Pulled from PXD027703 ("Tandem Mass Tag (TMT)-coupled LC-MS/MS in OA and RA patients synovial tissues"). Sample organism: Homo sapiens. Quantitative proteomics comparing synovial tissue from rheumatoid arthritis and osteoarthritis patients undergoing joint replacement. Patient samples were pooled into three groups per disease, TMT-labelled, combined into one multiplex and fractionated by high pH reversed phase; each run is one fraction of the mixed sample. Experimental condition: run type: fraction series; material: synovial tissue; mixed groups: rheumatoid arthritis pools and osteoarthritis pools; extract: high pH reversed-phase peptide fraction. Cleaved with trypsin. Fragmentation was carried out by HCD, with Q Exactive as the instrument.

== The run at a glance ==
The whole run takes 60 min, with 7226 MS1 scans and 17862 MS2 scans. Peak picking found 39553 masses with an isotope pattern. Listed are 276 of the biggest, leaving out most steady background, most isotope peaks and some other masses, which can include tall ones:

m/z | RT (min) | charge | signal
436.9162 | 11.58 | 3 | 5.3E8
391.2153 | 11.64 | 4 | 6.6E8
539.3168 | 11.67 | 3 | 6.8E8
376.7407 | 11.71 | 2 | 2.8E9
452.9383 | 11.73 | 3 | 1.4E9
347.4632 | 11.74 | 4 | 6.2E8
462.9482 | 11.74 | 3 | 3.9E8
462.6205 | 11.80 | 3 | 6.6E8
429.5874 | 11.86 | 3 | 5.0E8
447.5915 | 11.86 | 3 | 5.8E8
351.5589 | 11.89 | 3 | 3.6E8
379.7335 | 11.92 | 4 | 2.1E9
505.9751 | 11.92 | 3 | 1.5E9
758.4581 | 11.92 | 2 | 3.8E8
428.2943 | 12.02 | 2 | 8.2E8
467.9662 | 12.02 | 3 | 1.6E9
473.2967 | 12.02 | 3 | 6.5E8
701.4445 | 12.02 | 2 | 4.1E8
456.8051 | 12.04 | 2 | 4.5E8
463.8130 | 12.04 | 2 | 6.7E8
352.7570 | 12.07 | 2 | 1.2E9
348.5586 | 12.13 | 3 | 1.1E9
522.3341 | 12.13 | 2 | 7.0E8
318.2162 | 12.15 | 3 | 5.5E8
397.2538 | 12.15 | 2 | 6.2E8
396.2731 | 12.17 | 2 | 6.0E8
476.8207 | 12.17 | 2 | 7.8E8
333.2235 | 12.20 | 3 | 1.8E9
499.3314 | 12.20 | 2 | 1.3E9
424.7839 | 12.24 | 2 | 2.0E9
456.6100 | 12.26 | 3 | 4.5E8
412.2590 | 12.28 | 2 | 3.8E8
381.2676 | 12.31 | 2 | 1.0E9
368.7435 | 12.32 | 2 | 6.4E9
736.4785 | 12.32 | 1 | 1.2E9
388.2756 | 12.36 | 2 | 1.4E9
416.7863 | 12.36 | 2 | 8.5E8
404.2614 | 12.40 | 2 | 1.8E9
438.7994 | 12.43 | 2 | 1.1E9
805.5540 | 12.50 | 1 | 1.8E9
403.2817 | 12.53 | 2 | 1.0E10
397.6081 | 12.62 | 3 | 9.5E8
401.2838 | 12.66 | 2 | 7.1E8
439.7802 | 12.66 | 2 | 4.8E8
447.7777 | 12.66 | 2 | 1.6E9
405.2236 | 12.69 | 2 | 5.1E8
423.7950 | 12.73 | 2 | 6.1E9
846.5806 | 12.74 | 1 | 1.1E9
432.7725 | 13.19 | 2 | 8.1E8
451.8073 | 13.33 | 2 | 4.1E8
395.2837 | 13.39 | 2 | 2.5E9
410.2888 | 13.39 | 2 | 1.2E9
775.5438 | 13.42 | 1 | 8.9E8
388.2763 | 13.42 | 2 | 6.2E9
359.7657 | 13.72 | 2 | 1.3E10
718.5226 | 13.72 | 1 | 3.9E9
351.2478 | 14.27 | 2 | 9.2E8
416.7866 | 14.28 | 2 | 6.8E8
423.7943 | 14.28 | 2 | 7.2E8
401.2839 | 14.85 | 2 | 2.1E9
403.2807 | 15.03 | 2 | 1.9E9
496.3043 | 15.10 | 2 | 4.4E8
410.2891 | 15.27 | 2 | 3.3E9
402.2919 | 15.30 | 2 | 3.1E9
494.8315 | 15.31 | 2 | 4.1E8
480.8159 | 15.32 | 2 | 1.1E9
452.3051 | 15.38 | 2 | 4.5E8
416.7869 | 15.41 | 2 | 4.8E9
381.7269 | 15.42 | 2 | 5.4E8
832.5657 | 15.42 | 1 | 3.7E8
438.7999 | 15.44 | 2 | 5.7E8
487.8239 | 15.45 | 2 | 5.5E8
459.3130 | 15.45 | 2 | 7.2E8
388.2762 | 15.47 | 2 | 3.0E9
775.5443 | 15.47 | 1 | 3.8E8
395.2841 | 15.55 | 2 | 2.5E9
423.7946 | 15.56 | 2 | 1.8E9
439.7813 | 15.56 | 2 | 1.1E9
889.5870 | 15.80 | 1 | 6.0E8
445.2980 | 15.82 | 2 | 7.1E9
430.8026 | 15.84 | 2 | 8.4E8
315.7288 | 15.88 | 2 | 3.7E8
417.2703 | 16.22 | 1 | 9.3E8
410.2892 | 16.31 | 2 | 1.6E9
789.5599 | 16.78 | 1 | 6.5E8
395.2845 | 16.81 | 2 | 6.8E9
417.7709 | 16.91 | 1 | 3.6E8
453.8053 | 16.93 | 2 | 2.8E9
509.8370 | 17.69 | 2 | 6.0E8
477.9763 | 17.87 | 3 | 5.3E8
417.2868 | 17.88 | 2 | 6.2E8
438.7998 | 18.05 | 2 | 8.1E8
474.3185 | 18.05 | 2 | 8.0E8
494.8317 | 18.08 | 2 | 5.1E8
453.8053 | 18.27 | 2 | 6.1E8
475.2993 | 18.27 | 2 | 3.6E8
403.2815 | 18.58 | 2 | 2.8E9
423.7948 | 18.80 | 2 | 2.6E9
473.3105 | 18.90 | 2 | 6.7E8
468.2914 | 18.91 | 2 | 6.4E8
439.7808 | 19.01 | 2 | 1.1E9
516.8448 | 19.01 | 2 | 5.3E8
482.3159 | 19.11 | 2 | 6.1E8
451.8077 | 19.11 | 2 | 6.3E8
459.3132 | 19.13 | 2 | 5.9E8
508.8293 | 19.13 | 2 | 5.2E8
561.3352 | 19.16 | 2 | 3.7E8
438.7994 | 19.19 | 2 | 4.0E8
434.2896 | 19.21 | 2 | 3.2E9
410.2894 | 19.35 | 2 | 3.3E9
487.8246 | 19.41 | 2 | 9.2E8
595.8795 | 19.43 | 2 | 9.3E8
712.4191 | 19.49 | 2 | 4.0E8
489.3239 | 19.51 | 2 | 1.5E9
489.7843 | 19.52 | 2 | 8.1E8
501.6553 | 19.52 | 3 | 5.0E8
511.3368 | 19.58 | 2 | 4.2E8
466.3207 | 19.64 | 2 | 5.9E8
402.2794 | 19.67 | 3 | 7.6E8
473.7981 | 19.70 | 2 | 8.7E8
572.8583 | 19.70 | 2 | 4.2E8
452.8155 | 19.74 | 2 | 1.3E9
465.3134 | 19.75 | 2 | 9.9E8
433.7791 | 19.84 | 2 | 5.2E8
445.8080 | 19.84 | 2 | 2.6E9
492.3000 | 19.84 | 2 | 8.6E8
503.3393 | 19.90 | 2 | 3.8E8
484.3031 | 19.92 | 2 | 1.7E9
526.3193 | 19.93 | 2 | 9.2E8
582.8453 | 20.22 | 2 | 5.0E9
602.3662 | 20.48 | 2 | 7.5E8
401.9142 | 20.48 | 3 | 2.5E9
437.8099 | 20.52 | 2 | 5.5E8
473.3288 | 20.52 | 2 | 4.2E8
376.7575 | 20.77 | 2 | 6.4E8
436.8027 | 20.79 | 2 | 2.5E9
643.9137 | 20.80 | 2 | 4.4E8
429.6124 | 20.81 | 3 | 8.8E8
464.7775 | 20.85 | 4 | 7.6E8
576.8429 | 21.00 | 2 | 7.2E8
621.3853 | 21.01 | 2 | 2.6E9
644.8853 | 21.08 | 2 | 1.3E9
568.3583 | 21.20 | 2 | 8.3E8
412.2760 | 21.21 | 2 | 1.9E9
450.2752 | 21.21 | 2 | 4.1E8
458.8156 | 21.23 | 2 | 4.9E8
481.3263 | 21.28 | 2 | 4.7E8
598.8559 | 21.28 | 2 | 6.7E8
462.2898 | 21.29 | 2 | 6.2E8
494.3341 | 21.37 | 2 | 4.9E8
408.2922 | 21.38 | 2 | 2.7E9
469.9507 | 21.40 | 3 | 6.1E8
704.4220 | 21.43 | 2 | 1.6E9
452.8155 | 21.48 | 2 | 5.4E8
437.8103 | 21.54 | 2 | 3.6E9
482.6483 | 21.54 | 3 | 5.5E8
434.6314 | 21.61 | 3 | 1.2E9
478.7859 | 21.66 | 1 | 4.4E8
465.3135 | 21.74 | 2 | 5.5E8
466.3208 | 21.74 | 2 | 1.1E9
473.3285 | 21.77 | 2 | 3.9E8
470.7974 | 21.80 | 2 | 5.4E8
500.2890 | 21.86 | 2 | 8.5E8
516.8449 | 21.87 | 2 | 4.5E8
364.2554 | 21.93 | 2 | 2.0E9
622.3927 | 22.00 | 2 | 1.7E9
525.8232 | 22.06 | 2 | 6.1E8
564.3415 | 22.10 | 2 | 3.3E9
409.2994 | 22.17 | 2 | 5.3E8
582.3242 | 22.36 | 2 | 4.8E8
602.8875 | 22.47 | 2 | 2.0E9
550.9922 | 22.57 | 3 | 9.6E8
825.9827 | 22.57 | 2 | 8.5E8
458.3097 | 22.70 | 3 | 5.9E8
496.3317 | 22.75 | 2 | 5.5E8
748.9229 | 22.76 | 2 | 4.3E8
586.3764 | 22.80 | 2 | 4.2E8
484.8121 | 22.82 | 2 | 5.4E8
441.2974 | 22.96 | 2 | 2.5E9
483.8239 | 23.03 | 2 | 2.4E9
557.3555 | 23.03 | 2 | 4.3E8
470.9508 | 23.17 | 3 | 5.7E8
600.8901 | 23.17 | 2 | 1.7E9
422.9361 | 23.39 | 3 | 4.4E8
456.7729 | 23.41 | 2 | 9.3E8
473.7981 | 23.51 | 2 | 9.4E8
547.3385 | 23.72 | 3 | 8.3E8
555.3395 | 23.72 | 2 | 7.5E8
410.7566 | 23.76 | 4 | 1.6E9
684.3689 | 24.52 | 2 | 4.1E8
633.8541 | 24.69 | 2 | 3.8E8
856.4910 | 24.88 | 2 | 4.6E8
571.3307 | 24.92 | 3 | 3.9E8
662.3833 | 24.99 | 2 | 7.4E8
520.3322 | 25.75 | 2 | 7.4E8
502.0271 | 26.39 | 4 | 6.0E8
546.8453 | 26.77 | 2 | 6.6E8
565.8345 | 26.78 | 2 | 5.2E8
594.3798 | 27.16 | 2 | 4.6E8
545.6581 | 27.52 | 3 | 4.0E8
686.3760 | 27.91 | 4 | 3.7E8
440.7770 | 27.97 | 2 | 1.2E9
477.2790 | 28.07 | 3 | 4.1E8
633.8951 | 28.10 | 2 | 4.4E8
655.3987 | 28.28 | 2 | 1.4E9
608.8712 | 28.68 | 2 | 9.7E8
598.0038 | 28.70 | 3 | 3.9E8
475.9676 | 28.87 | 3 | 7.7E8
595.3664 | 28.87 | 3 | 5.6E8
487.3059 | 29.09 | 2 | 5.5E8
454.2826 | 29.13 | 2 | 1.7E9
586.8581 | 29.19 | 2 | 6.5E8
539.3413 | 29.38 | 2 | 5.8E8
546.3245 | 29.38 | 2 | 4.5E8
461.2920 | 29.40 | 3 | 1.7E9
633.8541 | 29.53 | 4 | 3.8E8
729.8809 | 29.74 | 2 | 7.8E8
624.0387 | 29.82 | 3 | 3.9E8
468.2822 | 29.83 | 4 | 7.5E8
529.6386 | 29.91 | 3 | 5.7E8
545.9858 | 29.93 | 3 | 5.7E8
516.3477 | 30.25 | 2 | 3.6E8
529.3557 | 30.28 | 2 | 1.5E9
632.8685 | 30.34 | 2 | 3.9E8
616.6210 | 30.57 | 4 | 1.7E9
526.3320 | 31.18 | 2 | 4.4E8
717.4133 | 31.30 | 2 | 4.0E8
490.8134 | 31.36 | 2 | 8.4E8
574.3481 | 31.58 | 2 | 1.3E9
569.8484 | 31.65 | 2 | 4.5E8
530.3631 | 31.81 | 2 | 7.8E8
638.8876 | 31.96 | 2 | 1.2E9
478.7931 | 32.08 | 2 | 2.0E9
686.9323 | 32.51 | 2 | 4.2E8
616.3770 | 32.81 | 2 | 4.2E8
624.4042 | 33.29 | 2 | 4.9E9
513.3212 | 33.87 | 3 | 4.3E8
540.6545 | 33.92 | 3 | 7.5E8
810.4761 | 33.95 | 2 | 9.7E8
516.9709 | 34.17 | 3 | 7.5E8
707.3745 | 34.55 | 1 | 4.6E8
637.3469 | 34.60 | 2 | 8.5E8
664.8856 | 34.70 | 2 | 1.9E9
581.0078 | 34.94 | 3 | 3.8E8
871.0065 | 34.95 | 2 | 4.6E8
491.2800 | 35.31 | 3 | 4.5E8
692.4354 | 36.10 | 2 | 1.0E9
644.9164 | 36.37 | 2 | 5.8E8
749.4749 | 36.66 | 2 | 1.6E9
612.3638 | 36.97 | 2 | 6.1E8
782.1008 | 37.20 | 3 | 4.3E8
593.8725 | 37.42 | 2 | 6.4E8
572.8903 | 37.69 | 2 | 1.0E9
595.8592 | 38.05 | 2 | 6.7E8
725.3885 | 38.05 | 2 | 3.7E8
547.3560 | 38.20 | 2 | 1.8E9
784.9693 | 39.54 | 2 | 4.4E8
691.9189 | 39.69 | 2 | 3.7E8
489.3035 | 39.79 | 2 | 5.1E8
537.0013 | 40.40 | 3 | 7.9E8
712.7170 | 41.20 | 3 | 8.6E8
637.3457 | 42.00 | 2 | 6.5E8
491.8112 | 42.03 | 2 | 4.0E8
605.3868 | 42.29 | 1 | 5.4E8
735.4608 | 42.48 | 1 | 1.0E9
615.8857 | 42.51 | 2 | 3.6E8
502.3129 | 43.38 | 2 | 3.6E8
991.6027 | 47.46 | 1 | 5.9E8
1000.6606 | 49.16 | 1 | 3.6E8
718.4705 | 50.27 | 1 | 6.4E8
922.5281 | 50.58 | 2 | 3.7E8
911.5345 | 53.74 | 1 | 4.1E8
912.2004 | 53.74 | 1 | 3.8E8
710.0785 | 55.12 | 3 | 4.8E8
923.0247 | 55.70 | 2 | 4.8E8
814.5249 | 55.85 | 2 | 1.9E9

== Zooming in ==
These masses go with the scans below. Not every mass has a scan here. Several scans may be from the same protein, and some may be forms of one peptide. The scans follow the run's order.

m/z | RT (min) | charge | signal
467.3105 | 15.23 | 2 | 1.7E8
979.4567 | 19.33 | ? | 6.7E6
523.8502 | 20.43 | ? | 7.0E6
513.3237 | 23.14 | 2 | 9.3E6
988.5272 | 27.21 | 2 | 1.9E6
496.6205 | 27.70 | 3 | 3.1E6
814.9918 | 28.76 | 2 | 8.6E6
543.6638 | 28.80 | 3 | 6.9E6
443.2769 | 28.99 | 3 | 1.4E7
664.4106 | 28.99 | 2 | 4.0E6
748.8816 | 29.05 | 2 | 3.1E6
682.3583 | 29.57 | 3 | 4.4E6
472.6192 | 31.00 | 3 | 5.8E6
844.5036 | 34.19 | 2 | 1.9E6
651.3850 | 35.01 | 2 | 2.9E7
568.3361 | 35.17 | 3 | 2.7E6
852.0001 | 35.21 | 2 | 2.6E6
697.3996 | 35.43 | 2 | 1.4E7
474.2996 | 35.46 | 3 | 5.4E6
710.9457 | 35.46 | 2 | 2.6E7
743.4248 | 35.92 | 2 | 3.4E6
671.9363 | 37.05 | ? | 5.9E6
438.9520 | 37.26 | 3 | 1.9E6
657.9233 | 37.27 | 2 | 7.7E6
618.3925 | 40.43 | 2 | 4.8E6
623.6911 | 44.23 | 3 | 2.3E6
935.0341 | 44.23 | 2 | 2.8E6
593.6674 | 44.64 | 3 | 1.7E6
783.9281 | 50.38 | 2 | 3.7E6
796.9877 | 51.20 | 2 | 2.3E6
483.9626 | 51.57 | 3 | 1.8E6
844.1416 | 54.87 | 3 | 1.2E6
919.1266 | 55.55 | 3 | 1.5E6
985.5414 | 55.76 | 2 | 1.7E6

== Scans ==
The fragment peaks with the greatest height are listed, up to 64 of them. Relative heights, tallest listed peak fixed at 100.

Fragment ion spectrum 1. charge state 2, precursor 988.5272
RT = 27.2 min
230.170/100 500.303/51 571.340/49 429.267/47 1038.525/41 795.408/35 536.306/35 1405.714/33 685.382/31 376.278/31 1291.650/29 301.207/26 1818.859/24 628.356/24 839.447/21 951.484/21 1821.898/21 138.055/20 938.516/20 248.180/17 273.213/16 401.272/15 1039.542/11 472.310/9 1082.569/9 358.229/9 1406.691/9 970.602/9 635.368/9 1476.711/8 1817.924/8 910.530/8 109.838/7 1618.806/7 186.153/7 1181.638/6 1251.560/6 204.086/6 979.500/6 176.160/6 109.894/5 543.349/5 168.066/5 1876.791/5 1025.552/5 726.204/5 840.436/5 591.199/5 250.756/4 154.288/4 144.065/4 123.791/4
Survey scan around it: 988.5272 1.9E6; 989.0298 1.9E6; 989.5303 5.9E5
What each peak is: 376.278: y1+ +K[TMT6plex], 536.306: y2+ +C[Carbamidomethyl], 635.368: y3+ +V, 795.408: y4+ +C[Carbamidomethyl], 951.484: y6+ +GV, 1038.525: y7+ +S, 1291.650: y10+ +PGV, 1405.714: y12+ +GG, 1618.806: y15+ +AAA, 301.207: b1+ +[TMT6plex]-A, 358.229: b2+ +G, 429.267: b3+ +A, 500.303: b4+ +A, 571.340: b5+ +A, 628.356: b6+ +G, 685.382: b7+ +G, 839.447: b9+ +PG, 938.516: b10+ +V, 1025.552: b11+ +S, 1082.569: b12+ +G, 1181.638: b13+ +V, 273.213: a1+, 401.272: a3+, 472.310: a4+, 910.530: a10+, 230.170: tag ion
Peptide call: [TMT6plex]-AGAAAGGPGVSGVC[Carbamidomethyl]VC[Carbamidomethyl]K[TMT6plex]
P(correct): 99%
From: Insulin-like growth factor-binding protein 7 (IGFBP7, Q16270)

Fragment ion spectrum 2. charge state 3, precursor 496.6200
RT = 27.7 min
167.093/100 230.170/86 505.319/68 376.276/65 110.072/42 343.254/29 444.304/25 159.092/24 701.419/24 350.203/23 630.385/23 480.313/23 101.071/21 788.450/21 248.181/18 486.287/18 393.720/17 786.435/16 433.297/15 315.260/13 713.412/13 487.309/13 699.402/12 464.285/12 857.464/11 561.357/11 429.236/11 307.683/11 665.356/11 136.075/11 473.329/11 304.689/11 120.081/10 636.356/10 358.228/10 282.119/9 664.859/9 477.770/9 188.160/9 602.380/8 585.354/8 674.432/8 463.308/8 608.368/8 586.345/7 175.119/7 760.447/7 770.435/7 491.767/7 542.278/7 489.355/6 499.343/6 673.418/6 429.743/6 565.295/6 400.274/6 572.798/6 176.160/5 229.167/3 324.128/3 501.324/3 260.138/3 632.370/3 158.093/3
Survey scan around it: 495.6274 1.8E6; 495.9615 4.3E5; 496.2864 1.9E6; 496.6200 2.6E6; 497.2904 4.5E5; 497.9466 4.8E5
What each peak is: 376.276: y1+ +K[TMT6plex], 572.798: y7++, 343.254: b1+ +[TMT6plex]-L, 480.313: b2+ +H, 608.368: b3+ +Q, 304.689: b3++, 315.260: a1+, 101.071: Q immonium, 110.072: H immonium, 230.170: tag ion
Peptide call: [TMT6plex]-LHQLQM[Oxidation]DK[TMT6plex] isolated at M+1
P(correct): 90%
From: Nesprin-1 (SYNE1, Q8NF91)

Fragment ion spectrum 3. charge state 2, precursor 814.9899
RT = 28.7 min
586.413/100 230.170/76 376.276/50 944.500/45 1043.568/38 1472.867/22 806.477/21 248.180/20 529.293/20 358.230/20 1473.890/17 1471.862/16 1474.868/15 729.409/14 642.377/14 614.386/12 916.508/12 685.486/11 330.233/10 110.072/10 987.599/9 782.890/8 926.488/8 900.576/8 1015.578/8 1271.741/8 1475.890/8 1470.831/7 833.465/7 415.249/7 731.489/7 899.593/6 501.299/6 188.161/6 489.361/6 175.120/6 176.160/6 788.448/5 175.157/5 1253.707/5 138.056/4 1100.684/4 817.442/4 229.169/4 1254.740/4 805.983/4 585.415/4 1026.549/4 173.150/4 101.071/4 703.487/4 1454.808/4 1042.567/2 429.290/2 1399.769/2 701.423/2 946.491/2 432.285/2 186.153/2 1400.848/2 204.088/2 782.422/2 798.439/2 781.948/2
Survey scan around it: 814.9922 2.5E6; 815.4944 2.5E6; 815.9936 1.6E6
What each peak is: 376.276: y1+ +K[TMT6plex], 489.361: y2+ +L, 586.413: y3+ +P, 685.486: y4+ +V, 900.576: y6+ +SQ, 987.599: y7+ +S, 1100.684: y8+ +L, 358.230: b1+ +[TMT6plex]-Q, 415.249: b2+ +G, 529.293: b3+ +N, 642.377: b4+ +L, 729.409: b5+ +S, 944.500: b7+ +SQ, 1043.568: b8+ +V, 1253.707: b10+ +PL, 926.488: b7-H2O+, 1026.549: b8-NH3+, 330.233: a1+, 501.299: a3+, 614.386: a4+, 916.508: a7+, 1015.578: a8+, 805.983: parent-H2O++, 806.477: parent-NH3++, 101.071: Q immonium, 230.170: tag ion
Peptide call: [TMT6plex]-QGNLSSQVPLK[TMT6plex]
P(correct): 99%
From: DNA-dependent protein kinase catalytic subunit (PRKDC, P78527)

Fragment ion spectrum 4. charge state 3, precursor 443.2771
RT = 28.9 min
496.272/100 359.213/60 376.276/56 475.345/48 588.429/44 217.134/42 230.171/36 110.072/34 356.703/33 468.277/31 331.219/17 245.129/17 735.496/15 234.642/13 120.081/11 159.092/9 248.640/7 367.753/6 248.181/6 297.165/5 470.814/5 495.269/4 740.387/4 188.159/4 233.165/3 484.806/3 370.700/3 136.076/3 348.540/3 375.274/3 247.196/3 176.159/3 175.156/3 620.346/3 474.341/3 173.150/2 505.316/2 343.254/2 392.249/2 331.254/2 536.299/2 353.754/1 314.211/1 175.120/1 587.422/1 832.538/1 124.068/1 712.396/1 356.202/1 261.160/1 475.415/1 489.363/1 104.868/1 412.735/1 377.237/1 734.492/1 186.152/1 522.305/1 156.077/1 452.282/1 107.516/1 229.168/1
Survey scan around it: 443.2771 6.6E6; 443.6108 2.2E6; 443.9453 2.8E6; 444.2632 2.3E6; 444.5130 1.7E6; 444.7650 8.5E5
What each peak is: 376.276: y1+ +K[TMT6plex], 475.345: y2+ +V, 588.429: y3+ +L, 735.496: y4+ +F, 359.213: b1+ +[TMT6plex]-E, 496.272: b2+ +H, 248.640: b2++, 297.165: b3++ +P, 740.387: b4+ +F, 370.700: b4++, 331.219: a1+, 468.277: a2+, 712.396: a4+, 217.134: int PF-CO, 233.165: int FL-CO, 245.129: int PF, 261.160: int FL, 495.269: int HPFL, 110.072: H immonium, 120.081: F immonium, 230.171: tag ion
Peptide call: [TMT6plex]-EHPFLVK[TMT6plex]
P(correct): 99%
From: DNA-dependent protein kinase catalytic subunit (PRKDC, P78527)

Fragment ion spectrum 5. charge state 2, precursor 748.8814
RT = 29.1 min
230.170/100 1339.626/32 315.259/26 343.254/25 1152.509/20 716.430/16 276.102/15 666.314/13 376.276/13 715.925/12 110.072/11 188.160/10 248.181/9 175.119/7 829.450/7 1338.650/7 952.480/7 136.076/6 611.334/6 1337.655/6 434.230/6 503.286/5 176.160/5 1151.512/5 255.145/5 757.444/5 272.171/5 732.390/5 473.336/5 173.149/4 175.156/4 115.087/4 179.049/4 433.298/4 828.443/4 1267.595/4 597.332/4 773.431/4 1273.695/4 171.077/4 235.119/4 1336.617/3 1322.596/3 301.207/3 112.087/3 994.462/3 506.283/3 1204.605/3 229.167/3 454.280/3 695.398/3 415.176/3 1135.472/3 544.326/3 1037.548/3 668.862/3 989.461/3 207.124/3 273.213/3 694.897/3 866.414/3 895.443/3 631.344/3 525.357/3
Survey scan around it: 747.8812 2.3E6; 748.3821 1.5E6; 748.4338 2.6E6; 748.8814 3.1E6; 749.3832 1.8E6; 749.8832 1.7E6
What each peak is: 179.049: y1+ +C[Carbamidomethyl], 276.102: y2+ +P, 866.414: y7+, 343.254: b1+ +[TMT6plex]-I, 503.286: b2+ +C[Carbamidomethyl], 631.344: b3+ +Q, 732.390: b4+ +T, 952.480: b6+ +YG, 611.334: b8++ +LR, 415.176: y3-NH3+, 315.259: a1+, 112.087: R-NH3 immonium, 136.076: Y immonium, 230.170: tag ion
Peptide call: [TMT6plex]-IC[Carbamidomethyl]QTYGLRPC[Carbamidomethyl]
P(correct): 99%
From: Alpha-actinin-3 (ACTN3, Q08043)

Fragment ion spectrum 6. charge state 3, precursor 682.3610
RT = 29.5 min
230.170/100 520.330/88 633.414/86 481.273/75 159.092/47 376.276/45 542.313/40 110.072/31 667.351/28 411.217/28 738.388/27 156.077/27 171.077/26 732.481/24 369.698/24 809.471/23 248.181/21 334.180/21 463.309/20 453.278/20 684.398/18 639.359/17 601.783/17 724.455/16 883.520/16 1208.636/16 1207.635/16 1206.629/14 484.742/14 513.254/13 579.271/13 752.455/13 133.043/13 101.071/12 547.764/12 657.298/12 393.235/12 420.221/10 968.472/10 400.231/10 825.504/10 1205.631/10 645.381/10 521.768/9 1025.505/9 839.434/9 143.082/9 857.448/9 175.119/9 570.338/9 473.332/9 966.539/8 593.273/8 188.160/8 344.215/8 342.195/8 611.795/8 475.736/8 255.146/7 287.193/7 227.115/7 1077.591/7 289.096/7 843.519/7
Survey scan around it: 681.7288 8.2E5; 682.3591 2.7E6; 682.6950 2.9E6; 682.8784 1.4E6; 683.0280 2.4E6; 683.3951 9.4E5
What each peak is: 376.276: y1+ +K[TMT6plex], 463.309: y2+ +S, 520.330: y3+ +G, 633.414: y4+ +L, 732.481: y5+ +V, 1077.591: y8+ +GC[Carbamidomethyl]Q, 1206.629: y9+ +E, 287.193: b1+ +[TMT6plex]-G, 344.215: b2+ +G, 481.273: b3+ +H, 667.351: b4+ +W, 334.180: b4++, 738.388: b5+ +A, 369.698: b5++, 839.434: b6+ +T, 420.221: b6++, 968.472: b7+ +E, 484.742: b7++, 1025.505: b8+ +G, 513.254: b8++, 593.273: b9++ +C[Carbamidomethyl], 657.298: b10++ +Q, 843.519: y6-NH3+, 411.217: b6-H2O++, 475.736: b7-H2O++, 453.278: a3+, 639.359: a4+, 289.096: int C[Carbamidomethyl]Q, 101.071: Q immonium, 110.072: H immonium, 133.043: C(cam) immonium, 159.092: W immonium, 230.170: tag ion, 1207.635: y9+ M+1, 1208.636: y9+ M+2
Peptide call: [TMT6plex]-GGHWATEGC[Carbamidomethyl]QVLGSK[TMT6plex]
P(correct): 99%
From: Adhesion G protein-coupled receptor E5 (ADGRE5, P48960)

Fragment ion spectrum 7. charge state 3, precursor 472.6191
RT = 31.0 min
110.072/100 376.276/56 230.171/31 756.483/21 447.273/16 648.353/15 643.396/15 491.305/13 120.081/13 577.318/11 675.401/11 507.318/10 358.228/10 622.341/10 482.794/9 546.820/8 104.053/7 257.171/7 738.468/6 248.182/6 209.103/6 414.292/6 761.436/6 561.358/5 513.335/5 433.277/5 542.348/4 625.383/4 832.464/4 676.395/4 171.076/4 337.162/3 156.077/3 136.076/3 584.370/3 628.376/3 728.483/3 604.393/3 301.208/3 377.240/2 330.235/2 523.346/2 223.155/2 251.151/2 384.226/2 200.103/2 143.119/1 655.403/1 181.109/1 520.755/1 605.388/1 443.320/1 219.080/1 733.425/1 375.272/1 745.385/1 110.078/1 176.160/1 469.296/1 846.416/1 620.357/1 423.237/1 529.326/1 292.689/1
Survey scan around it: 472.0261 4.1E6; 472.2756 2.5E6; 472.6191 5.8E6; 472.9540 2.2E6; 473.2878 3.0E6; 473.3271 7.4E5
What each peak is: 376.276: y1+ +K[TMT6plex], 513.335: y2+ +H, 257.171: y2++, 584.370: y3+ +A, 292.689: y3++, 655.403: y4+ +A, 377.240: b1+ +[TMT6plex]-F, 577.318: b3+ +AE, 648.353: b4+ +A, 761.436: b5+ +L, 832.464: b6+ +A, 620.357: a4+, 181.109: int AH-CO, 209.103: int AH, 110.072: H immonium, 120.081: F immonium, 230.171: tag ion
Peptide call: [TMT6plex]-FAEALAAHK[TMT6plex]
P(correct): 99%
From: Protein disulfide-isomerase (P4HB, P07237)

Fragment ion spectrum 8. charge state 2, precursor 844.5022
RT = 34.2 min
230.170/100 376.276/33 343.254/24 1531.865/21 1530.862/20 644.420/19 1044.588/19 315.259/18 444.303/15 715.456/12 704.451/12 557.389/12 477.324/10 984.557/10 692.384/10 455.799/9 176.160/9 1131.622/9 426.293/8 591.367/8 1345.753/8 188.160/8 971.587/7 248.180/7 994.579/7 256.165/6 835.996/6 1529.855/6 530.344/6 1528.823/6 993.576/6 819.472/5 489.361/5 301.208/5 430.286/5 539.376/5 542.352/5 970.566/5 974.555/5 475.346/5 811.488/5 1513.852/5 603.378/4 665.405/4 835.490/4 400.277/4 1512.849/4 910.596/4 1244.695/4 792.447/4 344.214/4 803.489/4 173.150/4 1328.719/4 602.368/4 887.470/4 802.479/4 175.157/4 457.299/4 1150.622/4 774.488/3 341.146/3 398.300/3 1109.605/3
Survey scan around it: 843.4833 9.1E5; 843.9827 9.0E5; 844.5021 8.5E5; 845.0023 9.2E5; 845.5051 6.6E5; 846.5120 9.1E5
What each peak is: 376.276: y1+ +K[TMT6plex], 477.324: y2+ +T, 591.367: y3+ +N, 704.451: y4+ +I, 819.472: y5+ +D, 1044.588: y7+ +PQ, 1131.622: y8+ +S, 1244.695: y9+ +L, 1345.753: y10+ +T, 343.254: b1+ +[TMT6plex]-I, 444.303: b2+ +T, 557.389: b3+ +L, 644.420: b4+ +S, 984.557: b7+ +PQD, 1328.719: y10-NH3+, 426.293: b2-H2O+, 539.376: b3-H2O+, 315.259: a1+, 835.996: parent-NH3++, 341.146: int PQD, 230.170: tag ion
Peptide call: [TMT6plex]-ITLSPQDINTK[TMT6plex]
P(correct): 99%
From: Alpha-actinin-3 (ACTN3, Q08043)

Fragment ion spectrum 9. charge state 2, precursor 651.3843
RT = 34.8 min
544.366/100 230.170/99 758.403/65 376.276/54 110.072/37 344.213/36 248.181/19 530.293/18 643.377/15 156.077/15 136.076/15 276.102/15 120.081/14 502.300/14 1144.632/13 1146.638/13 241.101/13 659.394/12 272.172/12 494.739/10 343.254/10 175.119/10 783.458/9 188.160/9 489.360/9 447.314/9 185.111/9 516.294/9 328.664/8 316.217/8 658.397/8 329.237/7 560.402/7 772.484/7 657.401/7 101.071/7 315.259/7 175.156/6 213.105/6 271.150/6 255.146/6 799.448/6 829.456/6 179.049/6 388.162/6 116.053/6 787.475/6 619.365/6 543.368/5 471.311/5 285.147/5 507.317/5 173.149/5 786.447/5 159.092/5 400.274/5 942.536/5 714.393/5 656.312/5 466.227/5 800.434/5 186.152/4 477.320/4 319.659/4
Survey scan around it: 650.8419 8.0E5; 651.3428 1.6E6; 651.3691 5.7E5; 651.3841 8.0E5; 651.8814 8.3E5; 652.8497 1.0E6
What each peak is: 376.276: y1+ +K[TMT6plex], 447.314: y2+ +A, 544.366: y3+ +P, 659.394: y4+ +D, 772.484: y5+ +L, 344.213: b1+ +[TMT6plex]-N, 530.293: b2+ +W, 643.377: b3+ +L, 758.403: b4+ +D, 316.217: a1+, 502.300: a2+, 159.092: W immonium, 230.170: tag ion
Peptide call: [TMT6plex]-NWLDPAK[TMT6plex]
P(correct): 99%
From: Band 4.1-like protein 2 (EPB41L2, O43491) (or a close relative)

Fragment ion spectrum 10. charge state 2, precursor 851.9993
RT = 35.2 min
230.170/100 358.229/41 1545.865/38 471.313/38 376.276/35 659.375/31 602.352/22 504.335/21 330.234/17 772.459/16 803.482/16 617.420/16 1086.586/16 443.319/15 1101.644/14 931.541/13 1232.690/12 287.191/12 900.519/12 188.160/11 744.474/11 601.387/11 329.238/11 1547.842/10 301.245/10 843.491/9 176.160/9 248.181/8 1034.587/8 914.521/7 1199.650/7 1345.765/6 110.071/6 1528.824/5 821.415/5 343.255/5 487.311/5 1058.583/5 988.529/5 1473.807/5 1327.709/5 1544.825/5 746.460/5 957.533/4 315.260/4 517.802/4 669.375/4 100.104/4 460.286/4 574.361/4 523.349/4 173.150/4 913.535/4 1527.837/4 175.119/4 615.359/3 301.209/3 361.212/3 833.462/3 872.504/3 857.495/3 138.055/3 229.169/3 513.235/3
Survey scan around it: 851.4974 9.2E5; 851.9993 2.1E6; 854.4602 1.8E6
What each peak is: 376.276: y1+ +K[TMT6plex], 504.335: y2+ +Q, 617.420: y3+ +I, 746.460: y4+ +E, 803.482: y5+ +G, 931.541: y6+ +Q, 1101.644: y8+ +GI, 1232.690: y9+ +M, 1345.765: y10+ +I, 287.191: b1+ +[TMT6plex]-G, 358.229: b2+ +A, 471.313: b3+ +I, 602.352: b4+ +M, 659.375: b5+ +G, 772.459: b6+ +I, 900.519: b7+ +Q, 957.533: b8+ +G, 1086.586: b9+ +E, 487.311: y2-NH3+, 913.535: y6-H2O+, 914.521: y6-NH3+, 330.234: a2+, 443.319: a3+, 574.361: a4+, 1058.583: a9+, 843.491: parent-NH3++, 230.170: tag ion
Peptide call: [TMT6plex]-GAIMGIQGEIQK[TMT6plex]
P(correct): 99%
From: Alpha-actinin-3 (ACTN3, Q08043)

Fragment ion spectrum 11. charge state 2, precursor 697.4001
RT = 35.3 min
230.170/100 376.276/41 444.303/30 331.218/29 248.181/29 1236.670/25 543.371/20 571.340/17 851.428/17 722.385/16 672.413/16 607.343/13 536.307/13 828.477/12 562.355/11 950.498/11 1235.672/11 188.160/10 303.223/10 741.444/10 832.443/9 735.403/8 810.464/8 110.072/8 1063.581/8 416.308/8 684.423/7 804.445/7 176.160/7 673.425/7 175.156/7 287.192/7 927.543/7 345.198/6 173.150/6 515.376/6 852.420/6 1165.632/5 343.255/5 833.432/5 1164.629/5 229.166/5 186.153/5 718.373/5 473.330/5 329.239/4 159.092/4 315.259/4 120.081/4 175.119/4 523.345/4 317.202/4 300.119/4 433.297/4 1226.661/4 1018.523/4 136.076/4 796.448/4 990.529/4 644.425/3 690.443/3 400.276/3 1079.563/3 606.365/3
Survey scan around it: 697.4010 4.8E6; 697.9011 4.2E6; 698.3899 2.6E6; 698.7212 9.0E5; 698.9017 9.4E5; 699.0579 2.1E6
What each peak is: 376.276: y1+ +K[TMT6plex], 562.355: y2+ +W, 722.385: y3+ +C[Carbamidomethyl], 851.428: y4+ +E, 950.498: y5+ +V, 1063.581: y6+ +L, 331.218: b1+ +[TMT6plex]-T, 444.303: b2+ +L, 543.371: b3+ +V, 672.413: b4+ +E, 832.443: b5+ +C[Carbamidomethyl], 1018.523: b6+ +W, 303.223: a1+, 416.308: a2+, 515.376: a3+, 804.445: a5+, 990.529: a6+, 159.092: W immonium, 230.170: tag ion
Peptide call: [TMT6plex]-TLVEC[Carbamidomethyl]WK[TMT6plex]
P(correct): 99%
From: DNA-dependent protein kinase catalytic subunit (PRKDC, P78527)
Probably co-isolated: [TMT6plex]-VNQIGSVTESIQAC[Carbamidomethyl]K[TMT6plex] (3+), giving 536.307: y2+, 571.340: b3+, 607.343: y3+, 684.423: b4+, 735.403: y4+, 741.444: b5+, 828.477: b6+, 927.543: b7+

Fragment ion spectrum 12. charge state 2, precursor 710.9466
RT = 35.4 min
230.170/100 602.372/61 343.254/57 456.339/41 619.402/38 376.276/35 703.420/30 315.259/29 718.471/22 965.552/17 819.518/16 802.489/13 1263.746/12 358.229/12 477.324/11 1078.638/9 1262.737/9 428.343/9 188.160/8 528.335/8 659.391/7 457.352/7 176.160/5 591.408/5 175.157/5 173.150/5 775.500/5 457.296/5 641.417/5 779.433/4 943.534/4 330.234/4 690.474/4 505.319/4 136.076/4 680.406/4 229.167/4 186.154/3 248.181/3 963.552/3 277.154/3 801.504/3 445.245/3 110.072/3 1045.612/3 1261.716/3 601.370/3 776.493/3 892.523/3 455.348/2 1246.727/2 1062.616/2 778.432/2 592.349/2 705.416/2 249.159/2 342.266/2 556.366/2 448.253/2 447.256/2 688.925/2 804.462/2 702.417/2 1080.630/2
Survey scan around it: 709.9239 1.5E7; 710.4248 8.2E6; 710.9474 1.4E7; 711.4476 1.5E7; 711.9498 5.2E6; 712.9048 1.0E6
What each peak is: 376.276: y1+ +K[TMT6plex], 505.319: y2+ +E, 602.372: y3+ +P, 703.420: y4+ +T, 802.489: y5+ +V, 965.552: y6+ +Y, 1078.638: y7+ +I, 343.254: b1+ +[TMT6plex]-L, 456.339: b2+ +I, 619.402: b3+ +Y, 718.471: b4+ +V, 819.518: b5+ +T, 1045.612: b7+ +PE, 801.504: b5-H2O+, 315.259: a1+, 428.343: a2+, 591.408: a3+, 690.474: a4+, 249.159: int IY-CO, 277.154: int IY, 136.076: Y immonium, 230.170: tag ion
Peptide call: [TMT6plex]-LIYVTPEK[TMT6plex]
P(correct): 95%
From: ATP-dependent DNA helicase Q1 (RECQL, P46063) (or a close relative)
Probably co-isolated: [TMT6plex]-QVALWDTK[TMT6plex] (2+), giving 457.296: b2+, 477.324: y2+, 528.335: b3+, 592.349: y3+, 641.417: b4+, 778.432: y4+

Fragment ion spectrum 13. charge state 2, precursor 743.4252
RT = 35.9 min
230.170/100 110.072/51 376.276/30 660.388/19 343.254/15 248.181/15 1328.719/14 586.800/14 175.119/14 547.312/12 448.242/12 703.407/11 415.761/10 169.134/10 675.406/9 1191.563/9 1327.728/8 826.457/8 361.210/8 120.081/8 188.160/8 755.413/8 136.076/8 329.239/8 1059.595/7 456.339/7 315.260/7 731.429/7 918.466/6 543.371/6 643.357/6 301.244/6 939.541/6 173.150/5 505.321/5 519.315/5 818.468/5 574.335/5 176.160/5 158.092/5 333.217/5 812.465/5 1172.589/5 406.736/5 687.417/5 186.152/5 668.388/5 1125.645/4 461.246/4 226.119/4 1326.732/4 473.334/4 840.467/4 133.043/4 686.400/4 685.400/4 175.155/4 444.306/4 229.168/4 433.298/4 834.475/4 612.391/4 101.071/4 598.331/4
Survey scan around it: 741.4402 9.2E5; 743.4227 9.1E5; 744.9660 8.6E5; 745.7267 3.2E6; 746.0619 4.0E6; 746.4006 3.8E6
What each peak is: 376.276: y1+ +K[TMT6plex], 505.321: y2+ +E, 668.388: y3+ +Y, 755.413: y4+ +S, 826.457: y5+ +A, 939.541: y6+ +L, 1125.645: y8+ +SV, 361.210: b1+ +[TMT6plex]-M, 448.242: b2+ +S, 547.312: b3+ +V, 660.388: b4+ +L, 731.429: b5+ +A, 818.468: b6+ +S, 333.217: a1+, 519.315: a3+, 136.076: Y immonium, 230.170: tag ion
Peptide call: [TMT6plex]-MSVLASYEK[TMT6plex]
P(correct): 99%
From: Endoplasmic reticulum transmembrane helix translocase (ATP13A1, Q9HD20)

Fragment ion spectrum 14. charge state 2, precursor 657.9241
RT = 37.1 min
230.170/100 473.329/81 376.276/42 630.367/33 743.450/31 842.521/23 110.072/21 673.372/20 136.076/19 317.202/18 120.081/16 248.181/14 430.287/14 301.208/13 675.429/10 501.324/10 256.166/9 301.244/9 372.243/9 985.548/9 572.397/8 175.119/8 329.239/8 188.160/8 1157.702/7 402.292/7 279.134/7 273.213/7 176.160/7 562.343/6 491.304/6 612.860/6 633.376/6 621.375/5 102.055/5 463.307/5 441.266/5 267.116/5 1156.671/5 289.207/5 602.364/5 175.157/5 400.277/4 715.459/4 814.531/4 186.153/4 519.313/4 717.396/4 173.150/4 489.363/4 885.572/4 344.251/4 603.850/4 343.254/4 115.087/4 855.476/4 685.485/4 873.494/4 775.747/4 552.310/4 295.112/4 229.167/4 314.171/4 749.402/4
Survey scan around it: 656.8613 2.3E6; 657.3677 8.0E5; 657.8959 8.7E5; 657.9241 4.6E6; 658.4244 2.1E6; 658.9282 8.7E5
What each peak is: 376.276: y1+ +K[TMT6plex], 473.329: y2+ +P, 572.397: y3+ +V, 685.485: y4+ +L, 814.531: y5+ +E, 317.202: b1+ +[TMT6plex]-S, 430.287: b2+ +I, 501.324: b3+ +A, 630.367: b4+ +E, 743.450: b5+ +L, 842.521: b6+ +V, 289.207: a1+, 402.292: a2+, 715.459: a5+, 314.171: int IAE, 102.055: E immonium, 230.170: tag ion
Peptide call: [TMT6plex]-SIAELVPK[TMT6plex]
P(correct): 99%
From: V-type proton ATPase subunit d 1 (ATP6V0D1, P61421)

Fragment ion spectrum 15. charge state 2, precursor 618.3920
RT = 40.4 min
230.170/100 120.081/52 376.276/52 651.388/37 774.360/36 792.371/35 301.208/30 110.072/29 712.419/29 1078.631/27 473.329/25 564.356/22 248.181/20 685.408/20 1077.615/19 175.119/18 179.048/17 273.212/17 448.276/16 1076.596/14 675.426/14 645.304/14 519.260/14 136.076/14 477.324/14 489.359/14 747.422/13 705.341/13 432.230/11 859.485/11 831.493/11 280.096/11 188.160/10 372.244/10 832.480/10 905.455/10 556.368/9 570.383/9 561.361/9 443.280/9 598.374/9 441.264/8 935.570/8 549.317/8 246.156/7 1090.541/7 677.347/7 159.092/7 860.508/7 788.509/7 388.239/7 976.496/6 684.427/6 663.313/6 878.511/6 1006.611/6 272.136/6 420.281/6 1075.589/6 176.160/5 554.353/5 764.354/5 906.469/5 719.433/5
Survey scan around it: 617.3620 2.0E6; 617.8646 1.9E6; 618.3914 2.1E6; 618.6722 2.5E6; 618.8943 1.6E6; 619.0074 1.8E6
What each peak is: 376.276: y1+ +K[TMT6plex], 489.359: y2+ +L, 675.426: y4+ +GE, 788.509: y5+ +L, 935.570: y6+ +F, 301.208: b1+ +[TMT6plex]-A, 448.276: b2+ +F, 561.361: b3+ +L, 747.422: b5+ +GE, 860.508: b6+ +L, 273.212: a1+, 420.281: a2+, 719.433: a5+, 120.081: F immonium, 230.170: tag ion
Peptide call: [TMT6plex]-AFLGELK[TMT6plex]
P(correct): 45%
Competing matches: something unlisted (55%)
From: DNA-dependent protein kinase catalytic subunit (PRKDC, P78527), if the peptide is right
Probably co-isolated: [TMT6plex]-SDSWSLANLSSTK[TMT6plex] (3+), giving 432.230: b2+, 477.324: y2+, 519.260: b3+, 564.356: y3+, 651.388: y4+, 705.341: b4+, 792.371: b5+, 878.511: y6+, 905.455: b6+, 976.496: b7+, 1090.541: b8+

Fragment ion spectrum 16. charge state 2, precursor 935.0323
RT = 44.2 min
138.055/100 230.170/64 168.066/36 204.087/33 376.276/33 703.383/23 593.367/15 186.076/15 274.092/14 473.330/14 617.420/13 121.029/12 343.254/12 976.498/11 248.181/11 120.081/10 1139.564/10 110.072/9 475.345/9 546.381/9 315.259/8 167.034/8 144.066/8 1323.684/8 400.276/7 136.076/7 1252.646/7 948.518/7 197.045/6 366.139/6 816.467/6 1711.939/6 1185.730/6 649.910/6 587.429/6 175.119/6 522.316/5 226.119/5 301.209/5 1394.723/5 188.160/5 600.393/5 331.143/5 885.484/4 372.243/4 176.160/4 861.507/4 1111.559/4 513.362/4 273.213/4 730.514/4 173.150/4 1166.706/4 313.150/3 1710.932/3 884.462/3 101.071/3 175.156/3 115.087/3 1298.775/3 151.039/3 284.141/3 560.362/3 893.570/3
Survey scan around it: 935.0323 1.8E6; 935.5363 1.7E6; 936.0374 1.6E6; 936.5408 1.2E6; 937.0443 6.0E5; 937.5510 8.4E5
What each peak is: 376.276: y1+ +K[TMT6plex], 475.345: y2+ +V, 546.381: y3+ +A, 617.420: y4+ +A, 893.570: y6+ +YI, 343.254: b1+ +[TMT6plex]-L, 400.276: b2+ +G, 703.383: b5+ +STD, 816.467: b6+ +L, 976.498: b7+ +C[Carbamidomethyl], 1139.564: b8+ +Y, 1252.646: b9+ +I, 1323.684: b10+ +A, 1394.723: b11+ +A, 600.393: y4-NH3+, 315.259: a1+, 136.076: Y immonium, 230.170: tag ion
Peptide call: [TMT6plex]-LGSTDLC[Carbamidomethyl]YIAAVK[TMT6plex]
P(correct): 99%
From: Endoplasmic reticulum transmembrane helix translocase (ATP13A1, Q9HD20)

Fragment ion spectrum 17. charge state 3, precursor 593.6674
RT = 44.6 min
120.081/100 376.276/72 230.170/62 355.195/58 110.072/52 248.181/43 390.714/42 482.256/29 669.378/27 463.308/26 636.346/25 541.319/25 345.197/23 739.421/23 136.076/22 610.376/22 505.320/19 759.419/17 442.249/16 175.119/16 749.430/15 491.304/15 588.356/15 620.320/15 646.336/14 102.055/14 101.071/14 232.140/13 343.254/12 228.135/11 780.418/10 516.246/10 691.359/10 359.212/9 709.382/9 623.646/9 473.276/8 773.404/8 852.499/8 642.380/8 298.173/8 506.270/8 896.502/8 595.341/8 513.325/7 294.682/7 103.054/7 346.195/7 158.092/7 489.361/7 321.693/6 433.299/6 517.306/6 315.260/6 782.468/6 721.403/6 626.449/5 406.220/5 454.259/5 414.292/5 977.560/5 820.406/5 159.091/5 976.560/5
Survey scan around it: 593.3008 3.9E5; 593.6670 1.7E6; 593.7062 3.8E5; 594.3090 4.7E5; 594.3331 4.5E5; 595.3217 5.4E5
What each peak is: 376.276: y1+ +K[TMT6plex], 463.308: y2+ +S, 610.376: y3+ +F, 739.421: y4+ +E, 852.499: y5+ +L, 345.197: b1+ +[TMT6plex]-D, 482.256: b2+ +H, 595.341: b3+ +L, 298.173: b3++, 709.382: b4+ +N, 355.195: b4++, 780.418: b5+ +A, 390.714: b5++, 721.403: y4-H2O+, 454.259: a2+, 228.135: int LN, 102.055: E immonium, 110.072: H immonium, 120.081: F immonium, 230.170: tag ion
Peptide call: [TMT6plex]-DHLNAFLEFSK[TMT6plex]
P(correct): 99%
From: Nesprin-1 (SYNE1, Q8NF91)

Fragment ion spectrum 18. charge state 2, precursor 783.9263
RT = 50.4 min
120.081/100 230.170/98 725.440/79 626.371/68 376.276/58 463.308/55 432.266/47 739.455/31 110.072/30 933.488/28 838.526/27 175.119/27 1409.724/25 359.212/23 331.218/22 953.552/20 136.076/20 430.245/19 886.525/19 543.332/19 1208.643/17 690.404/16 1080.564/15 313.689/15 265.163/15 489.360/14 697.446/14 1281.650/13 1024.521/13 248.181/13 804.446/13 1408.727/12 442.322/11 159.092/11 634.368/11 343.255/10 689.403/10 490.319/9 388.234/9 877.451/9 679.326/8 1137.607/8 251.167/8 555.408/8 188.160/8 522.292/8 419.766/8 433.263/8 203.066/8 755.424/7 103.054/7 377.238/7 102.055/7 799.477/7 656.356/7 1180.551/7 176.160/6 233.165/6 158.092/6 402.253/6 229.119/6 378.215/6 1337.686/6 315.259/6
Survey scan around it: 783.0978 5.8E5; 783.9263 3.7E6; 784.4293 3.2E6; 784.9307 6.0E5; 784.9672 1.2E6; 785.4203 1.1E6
What each peak is: 175.119: y1+ +R, 388.234: y4+ +AAA, 634.368: y6+ +FV, 877.451: y8+ +NE, 1024.521: y9+ +F, 1137.607: y10+ +L, 1208.643: y11+ +A, 359.212: b1+ +[TMT6plex]-E, 543.332: b3+ +AL, 690.404: b4+ +F, 804.446: b5+ +N, 933.488: b6+ +E, 1080.564: b7+ +F, 158.092: y1-NH3+, 331.218: a1+, 402.253: a2+, 102.055: E immonium, 120.081: F immonium, 230.170: tag ion
Peptide call: [TMT6plex]-EALFNEFVAAAR
P(correct): 99%
From: Transcription elongation regulator 1 (TCERG1, O14776)

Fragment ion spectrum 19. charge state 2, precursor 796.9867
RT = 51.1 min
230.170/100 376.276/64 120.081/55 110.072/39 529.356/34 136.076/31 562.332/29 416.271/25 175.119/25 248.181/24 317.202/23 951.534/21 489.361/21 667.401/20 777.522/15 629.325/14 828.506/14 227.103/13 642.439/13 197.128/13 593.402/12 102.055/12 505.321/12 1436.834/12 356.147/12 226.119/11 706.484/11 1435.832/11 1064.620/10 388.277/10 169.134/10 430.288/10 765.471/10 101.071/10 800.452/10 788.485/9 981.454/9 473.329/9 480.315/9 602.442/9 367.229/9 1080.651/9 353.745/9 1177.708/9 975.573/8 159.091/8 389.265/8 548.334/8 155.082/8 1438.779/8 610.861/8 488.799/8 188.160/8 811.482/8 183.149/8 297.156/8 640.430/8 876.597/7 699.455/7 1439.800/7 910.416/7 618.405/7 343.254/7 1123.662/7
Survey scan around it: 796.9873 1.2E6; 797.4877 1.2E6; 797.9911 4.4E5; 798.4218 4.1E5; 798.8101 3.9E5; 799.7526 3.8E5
What each peak is: 376.276: y1+ +K[TMT6plex], 505.321: y2+ +E, 618.405: y3+ +L, 765.471: y4+ +F, 951.534: y6+ +GE, 1064.620: y7+ +I, 1177.708: y8+ +L, 317.202: b1+ +[TMT6plex]-S, 416.271: b2+ +V, 529.356: b3+ +L, 642.439: b4+ +I, 699.455: b5+ +G, 828.506: b6+ +E, 975.573: b7+ +F, 388.277: a2+, 102.055: E immonium, 120.081: F immonium, 230.170: tag ion
Peptide call: [TMT6plex]-SVLIGEFLEK[TMT6plex]
P(correct): 99%
From: mRNA cap guanine-N(7) methyltransferase (RNMT, O43148)
Probably co-isolated: [TMT6plex]-HILLAVANDEELNQLLK[TMT6plex] (3+), giving 480.315: b2+, 489.361: y2+, 593.402: b3+, 602.442: y3+, 706.484: b4+, 777.522: b5+

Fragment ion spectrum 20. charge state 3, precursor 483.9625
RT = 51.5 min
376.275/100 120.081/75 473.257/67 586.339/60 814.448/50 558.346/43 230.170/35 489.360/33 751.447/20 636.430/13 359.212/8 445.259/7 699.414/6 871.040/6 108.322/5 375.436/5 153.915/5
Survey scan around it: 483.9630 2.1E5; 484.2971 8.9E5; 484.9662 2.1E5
What each peak is: 376.275: y1+ +K[TMT6plex], 489.360: y2+ +I, 636.430: y3+ +F, 751.447: y4+ +D, 359.212: b1+ +[TMT6plex]-E, 473.257: b2+ +N, 586.339: b3+ +L, 699.414: b4+ +L, 814.448: b5+ +D, 445.259: a2+, 558.346: a3+, 120.081: F immonium, 230.170: tag ion
Peptide call: [TMT6plex]-ENLLDFIK[TMT6plex]
P(correct): 99%
From: Protein disulfide-isomerase (P4HB, P07237)

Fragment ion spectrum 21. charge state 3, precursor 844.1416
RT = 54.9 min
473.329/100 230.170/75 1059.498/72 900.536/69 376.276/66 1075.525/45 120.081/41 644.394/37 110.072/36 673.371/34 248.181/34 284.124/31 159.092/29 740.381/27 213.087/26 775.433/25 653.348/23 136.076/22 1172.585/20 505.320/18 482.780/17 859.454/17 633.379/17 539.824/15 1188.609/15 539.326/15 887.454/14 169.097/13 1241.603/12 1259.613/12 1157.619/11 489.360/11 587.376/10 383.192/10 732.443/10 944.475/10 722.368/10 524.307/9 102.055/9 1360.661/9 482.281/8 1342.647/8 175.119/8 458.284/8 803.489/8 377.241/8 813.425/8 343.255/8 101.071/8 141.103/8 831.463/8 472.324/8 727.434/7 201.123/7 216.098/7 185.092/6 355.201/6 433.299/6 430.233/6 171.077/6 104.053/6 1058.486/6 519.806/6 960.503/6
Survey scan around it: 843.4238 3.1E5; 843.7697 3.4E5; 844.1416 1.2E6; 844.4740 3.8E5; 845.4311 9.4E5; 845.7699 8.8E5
What each peak is: 376.276: y1+ +K[TMT6plex], 505.320: y2+ +E, 633.379: y3+ +Q, 732.443: y4+ +V, 803.489: y5+ +A, 900.536: y6+ +P, 343.255: b1+ +[TMT6plex]-I, 458.284: b2+ +D, 673.371: b4+ +SQ, 859.454: b5+ +W, 960.503: b6+ +T, 1075.525: b7+ +D, 1188.609: b8+ +L, 1058.486: b7-NH3+, 831.463: a5+, 101.071: Q immonium, 102.055: E immonium, 159.092: W immonium, 230.170: tag ion, 1059.498: b7-NH3+ M+1
Peptide call: [TMT6plex]-IDSQWTDLLTNIPAVQEK[TMT6plex] isolated at M+1
P(correct): 98%
From: Nesprin-1 (SYNE1, Q8NF91)

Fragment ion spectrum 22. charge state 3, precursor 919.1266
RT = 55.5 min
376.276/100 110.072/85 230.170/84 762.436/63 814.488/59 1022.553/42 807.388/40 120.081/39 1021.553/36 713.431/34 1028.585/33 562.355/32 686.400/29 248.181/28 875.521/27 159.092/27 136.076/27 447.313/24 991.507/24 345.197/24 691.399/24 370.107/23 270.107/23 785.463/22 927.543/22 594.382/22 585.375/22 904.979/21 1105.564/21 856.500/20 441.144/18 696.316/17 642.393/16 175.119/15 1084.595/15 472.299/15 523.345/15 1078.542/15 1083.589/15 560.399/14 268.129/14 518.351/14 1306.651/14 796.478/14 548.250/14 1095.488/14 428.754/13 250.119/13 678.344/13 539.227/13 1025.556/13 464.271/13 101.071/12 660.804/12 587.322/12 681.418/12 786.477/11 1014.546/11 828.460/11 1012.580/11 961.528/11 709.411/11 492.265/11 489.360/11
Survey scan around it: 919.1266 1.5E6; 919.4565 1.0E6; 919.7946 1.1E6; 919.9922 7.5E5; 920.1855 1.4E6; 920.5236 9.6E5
What each peak is: 376.276: y1+ +K[TMT6plex], 562.355: y2+ +W, 691.399: y3+ +E, 762.436: y4+ +A, 875.521: y5+ +L, 1012.580: y6+ +H, 345.197: b1+ +[TMT6plex]-D, 492.265: b2+ +F, 678.344: b3+ +W, 807.388: b4+ +E, 991.507: b6+ +LA, 1078.542: b7+ +S, 1306.651: b9+ +LD, 464.271: a2+, 110.072: H immonium, 120.081: F immonium, 136.076: Y immonium, 159.092: W immonium, 230.170: tag ion
Peptide call: [TMT6plex]-DFWELASLDC[Carbamidomethyl]YNHLAEWK[TMT6plex]
P(correct): 99%
From: DNA-dependent protein kinase catalytic subunit (PRKDC, P78527)

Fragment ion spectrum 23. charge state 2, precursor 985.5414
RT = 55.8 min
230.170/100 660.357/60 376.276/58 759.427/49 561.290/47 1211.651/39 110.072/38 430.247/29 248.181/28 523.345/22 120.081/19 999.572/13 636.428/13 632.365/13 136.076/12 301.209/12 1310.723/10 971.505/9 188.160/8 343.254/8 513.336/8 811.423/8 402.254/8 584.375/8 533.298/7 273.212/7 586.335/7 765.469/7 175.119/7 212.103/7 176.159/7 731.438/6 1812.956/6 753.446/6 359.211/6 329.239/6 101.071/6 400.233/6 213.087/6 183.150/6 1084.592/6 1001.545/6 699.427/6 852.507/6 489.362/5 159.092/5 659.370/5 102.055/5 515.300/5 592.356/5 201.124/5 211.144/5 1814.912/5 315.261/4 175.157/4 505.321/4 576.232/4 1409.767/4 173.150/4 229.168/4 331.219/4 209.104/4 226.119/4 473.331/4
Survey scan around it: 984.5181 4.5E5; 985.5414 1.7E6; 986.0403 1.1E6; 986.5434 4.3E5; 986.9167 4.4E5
What each peak is: 376.276: y1+ +K[TMT6plex], 523.345: y2+ +F, 636.428: y3+ +L, 765.469: y4+ +E, 852.507: y5+ +S, 999.572: y6+ +F, 1211.651: y8+ +PD, 1310.723: y9+ +V, 301.209: b1+ +[TMT6plex]-A, 430.247: b2+ +E, 561.290: b3+ +M, 660.357: b4+ +V, 759.427: b5+ +V, 971.505: b7+ +PD, 273.212: a1+, 402.254: a2+, 533.298: a3+, 632.365: a4+, 213.087: int PD, 576.232: int PDFSE, 102.055: E immonium, 120.081: F immonium, 230.170: tag ion
Peptide call: [TMT6plex]-AEMVVPDFSELFK[TMT6plex]
P(correct): 99%
From: Endoplasmic reticulum transmembrane helix translocase (ATP13A1, Q9HD20)

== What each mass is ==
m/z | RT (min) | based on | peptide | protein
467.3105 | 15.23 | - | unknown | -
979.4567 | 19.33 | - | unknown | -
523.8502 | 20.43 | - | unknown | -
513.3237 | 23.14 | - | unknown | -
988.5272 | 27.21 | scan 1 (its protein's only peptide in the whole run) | [TMT6plex]-AGAAAGGPGVSGVC[Carbamidomethyl]VC[Carbamidomethyl]K[TMT6plex] | IGFBP7 (rests on one peptide)
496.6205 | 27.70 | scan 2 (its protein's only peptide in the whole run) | [TMT6plex]-LHQLQM[Oxidation]DK[TMT6plex] isolated at M+1 | SYNE1 (rests on one peptide)
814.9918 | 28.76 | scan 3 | [TMT6plex]-QGNLSSQVPLK[TMT6plex] | PRKDC
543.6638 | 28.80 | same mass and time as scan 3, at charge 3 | [TMT6plex]-QGNLSSQVPLK[TMT6plex] | PRKDC
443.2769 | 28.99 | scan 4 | [TMT6plex]-EHPFLVK[TMT6plex] | PRKDC
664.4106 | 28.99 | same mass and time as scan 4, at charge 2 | [TMT6plex]-EHPFLVK[TMT6plex] | PRKDC
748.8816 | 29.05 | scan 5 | [TMT6plex]-IC[Carbamidomethyl]QTYGLRPC[Carbamidomethyl] | ACTN3
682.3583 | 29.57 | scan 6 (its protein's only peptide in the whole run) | [TMT6plex]-GGHWATEGC[Carbamidomethyl]QVLGSK[TMT6plex] | ADGRE5 (rests on one peptide)
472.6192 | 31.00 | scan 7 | [TMT6plex]-FAEALAAHK[TMT6plex] | P4HB
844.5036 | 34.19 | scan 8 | [TMT6plex]-ITLSPQDINTK[TMT6plex] | ACTN3
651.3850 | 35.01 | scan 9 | [TMT6plex]-NWLDPAK[TMT6plex] | EPB41L2 (or a close relative)
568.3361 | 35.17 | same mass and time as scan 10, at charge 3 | [TMT6plex]-GAIMGIQGEIQK[TMT6plex] | ACTN3
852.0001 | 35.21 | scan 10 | [TMT6plex]-GAIMGIQGEIQK[TMT6plex] | ACTN3
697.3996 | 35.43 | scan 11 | [TMT6plex]-TLVEC[Carbamidomethyl]WK[TMT6plex] | PRKDC
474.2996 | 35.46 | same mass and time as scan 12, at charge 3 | [TMT6plex]-LIYVTPEK[TMT6plex] | RECQL (or a close relative)
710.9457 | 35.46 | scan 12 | [TMT6plex]-LIYVTPEK[TMT6plex] | RECQL (or a close relative)
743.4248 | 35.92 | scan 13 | [TMT6plex]-MSVLASYEK[TMT6plex] | ATP13A1
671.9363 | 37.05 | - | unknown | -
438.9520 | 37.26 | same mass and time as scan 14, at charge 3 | [TMT6plex]-SIAELVPK[TMT6plex] | ATP6V0D1
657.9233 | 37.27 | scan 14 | [TMT6plex]-SIAELVPK[TMT6plex] | ATP6V0D1
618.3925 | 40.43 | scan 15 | [TMT6plex]-AFLGELK[TMT6plex] (only a guess) | PRKDC, if the peptide is right
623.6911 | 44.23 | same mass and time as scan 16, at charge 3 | [TMT6plex]-LGSTDLC[Carbamidomethyl]YIAAVK[TMT6plex] | ATP13A1
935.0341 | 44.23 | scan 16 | [TMT6plex]-LGSTDLC[Carbamidomethyl]YIAAVK[TMT6plex] | ATP13A1
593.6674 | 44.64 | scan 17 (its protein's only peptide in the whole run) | [TMT6plex]-DHLNAFLEFSK[TMT6plex] | SYNE1 (rests on one peptide)
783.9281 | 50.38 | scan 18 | [TMT6plex]-EALFNEFVAAAR | TCERG1
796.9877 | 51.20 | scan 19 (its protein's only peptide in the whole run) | [TMT6plex]-SVLIGEFLEK[TMT6plex] | RNMT (rests on one peptide)
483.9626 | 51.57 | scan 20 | [TMT6plex]-ENLLDFIK[TMT6plex] | P4HB
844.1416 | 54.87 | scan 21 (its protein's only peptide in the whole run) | [TMT6plex]-IDSQWTDLLTNIPAVQEK[TMT6plex] isolated at M+1 | SYNE1 (rests on one peptide)
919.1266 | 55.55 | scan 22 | [TMT6plex]-DFWELASLDC[Carbamidomethyl]YNHLAEWK[TMT6plex] | PRKDC
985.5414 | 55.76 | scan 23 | [TMT6plex]-AEMVVPDFSELFK[TMT6plex] | ATP13A1

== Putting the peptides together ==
- Scans 2, 17 and 21: 3 peptides of Nesprin-1 (SYNE1, Q8NF91). These scans cover residues 6837-6847 and 6884-6909 of its 8797 residues.
- Scans 3, 4, 11 and 22: 4 peptides of DNA-dependent protein kinase catalytic subunit (PRKDC, P78527). These scans cover residues 2240-2246, 2992-3009, 3148-3158 and 3747-3753 of its 4128 residues. Scan 15 may belong here too.
- Scans 5, 8 and 10: 3 peptides of Alpha-actinin-3 (ACTN3, Q08043). These scans cover residues 580-601 and 607-617 of its 901 residues.
- Scans 7 and 20: 2 peptides of Protein disulfide-isomerase (P4HB, P07237). These scans cover residues 34-42 and 223-230 of its 508 residues.
- Scans 13, 16 and 23: 3 peptides of Endoplasmic reticulum transmembrane helix translocase (ATP13A1, Q9HD20). These scans cover residues 227-239 and 633-654 of its 1204 residues.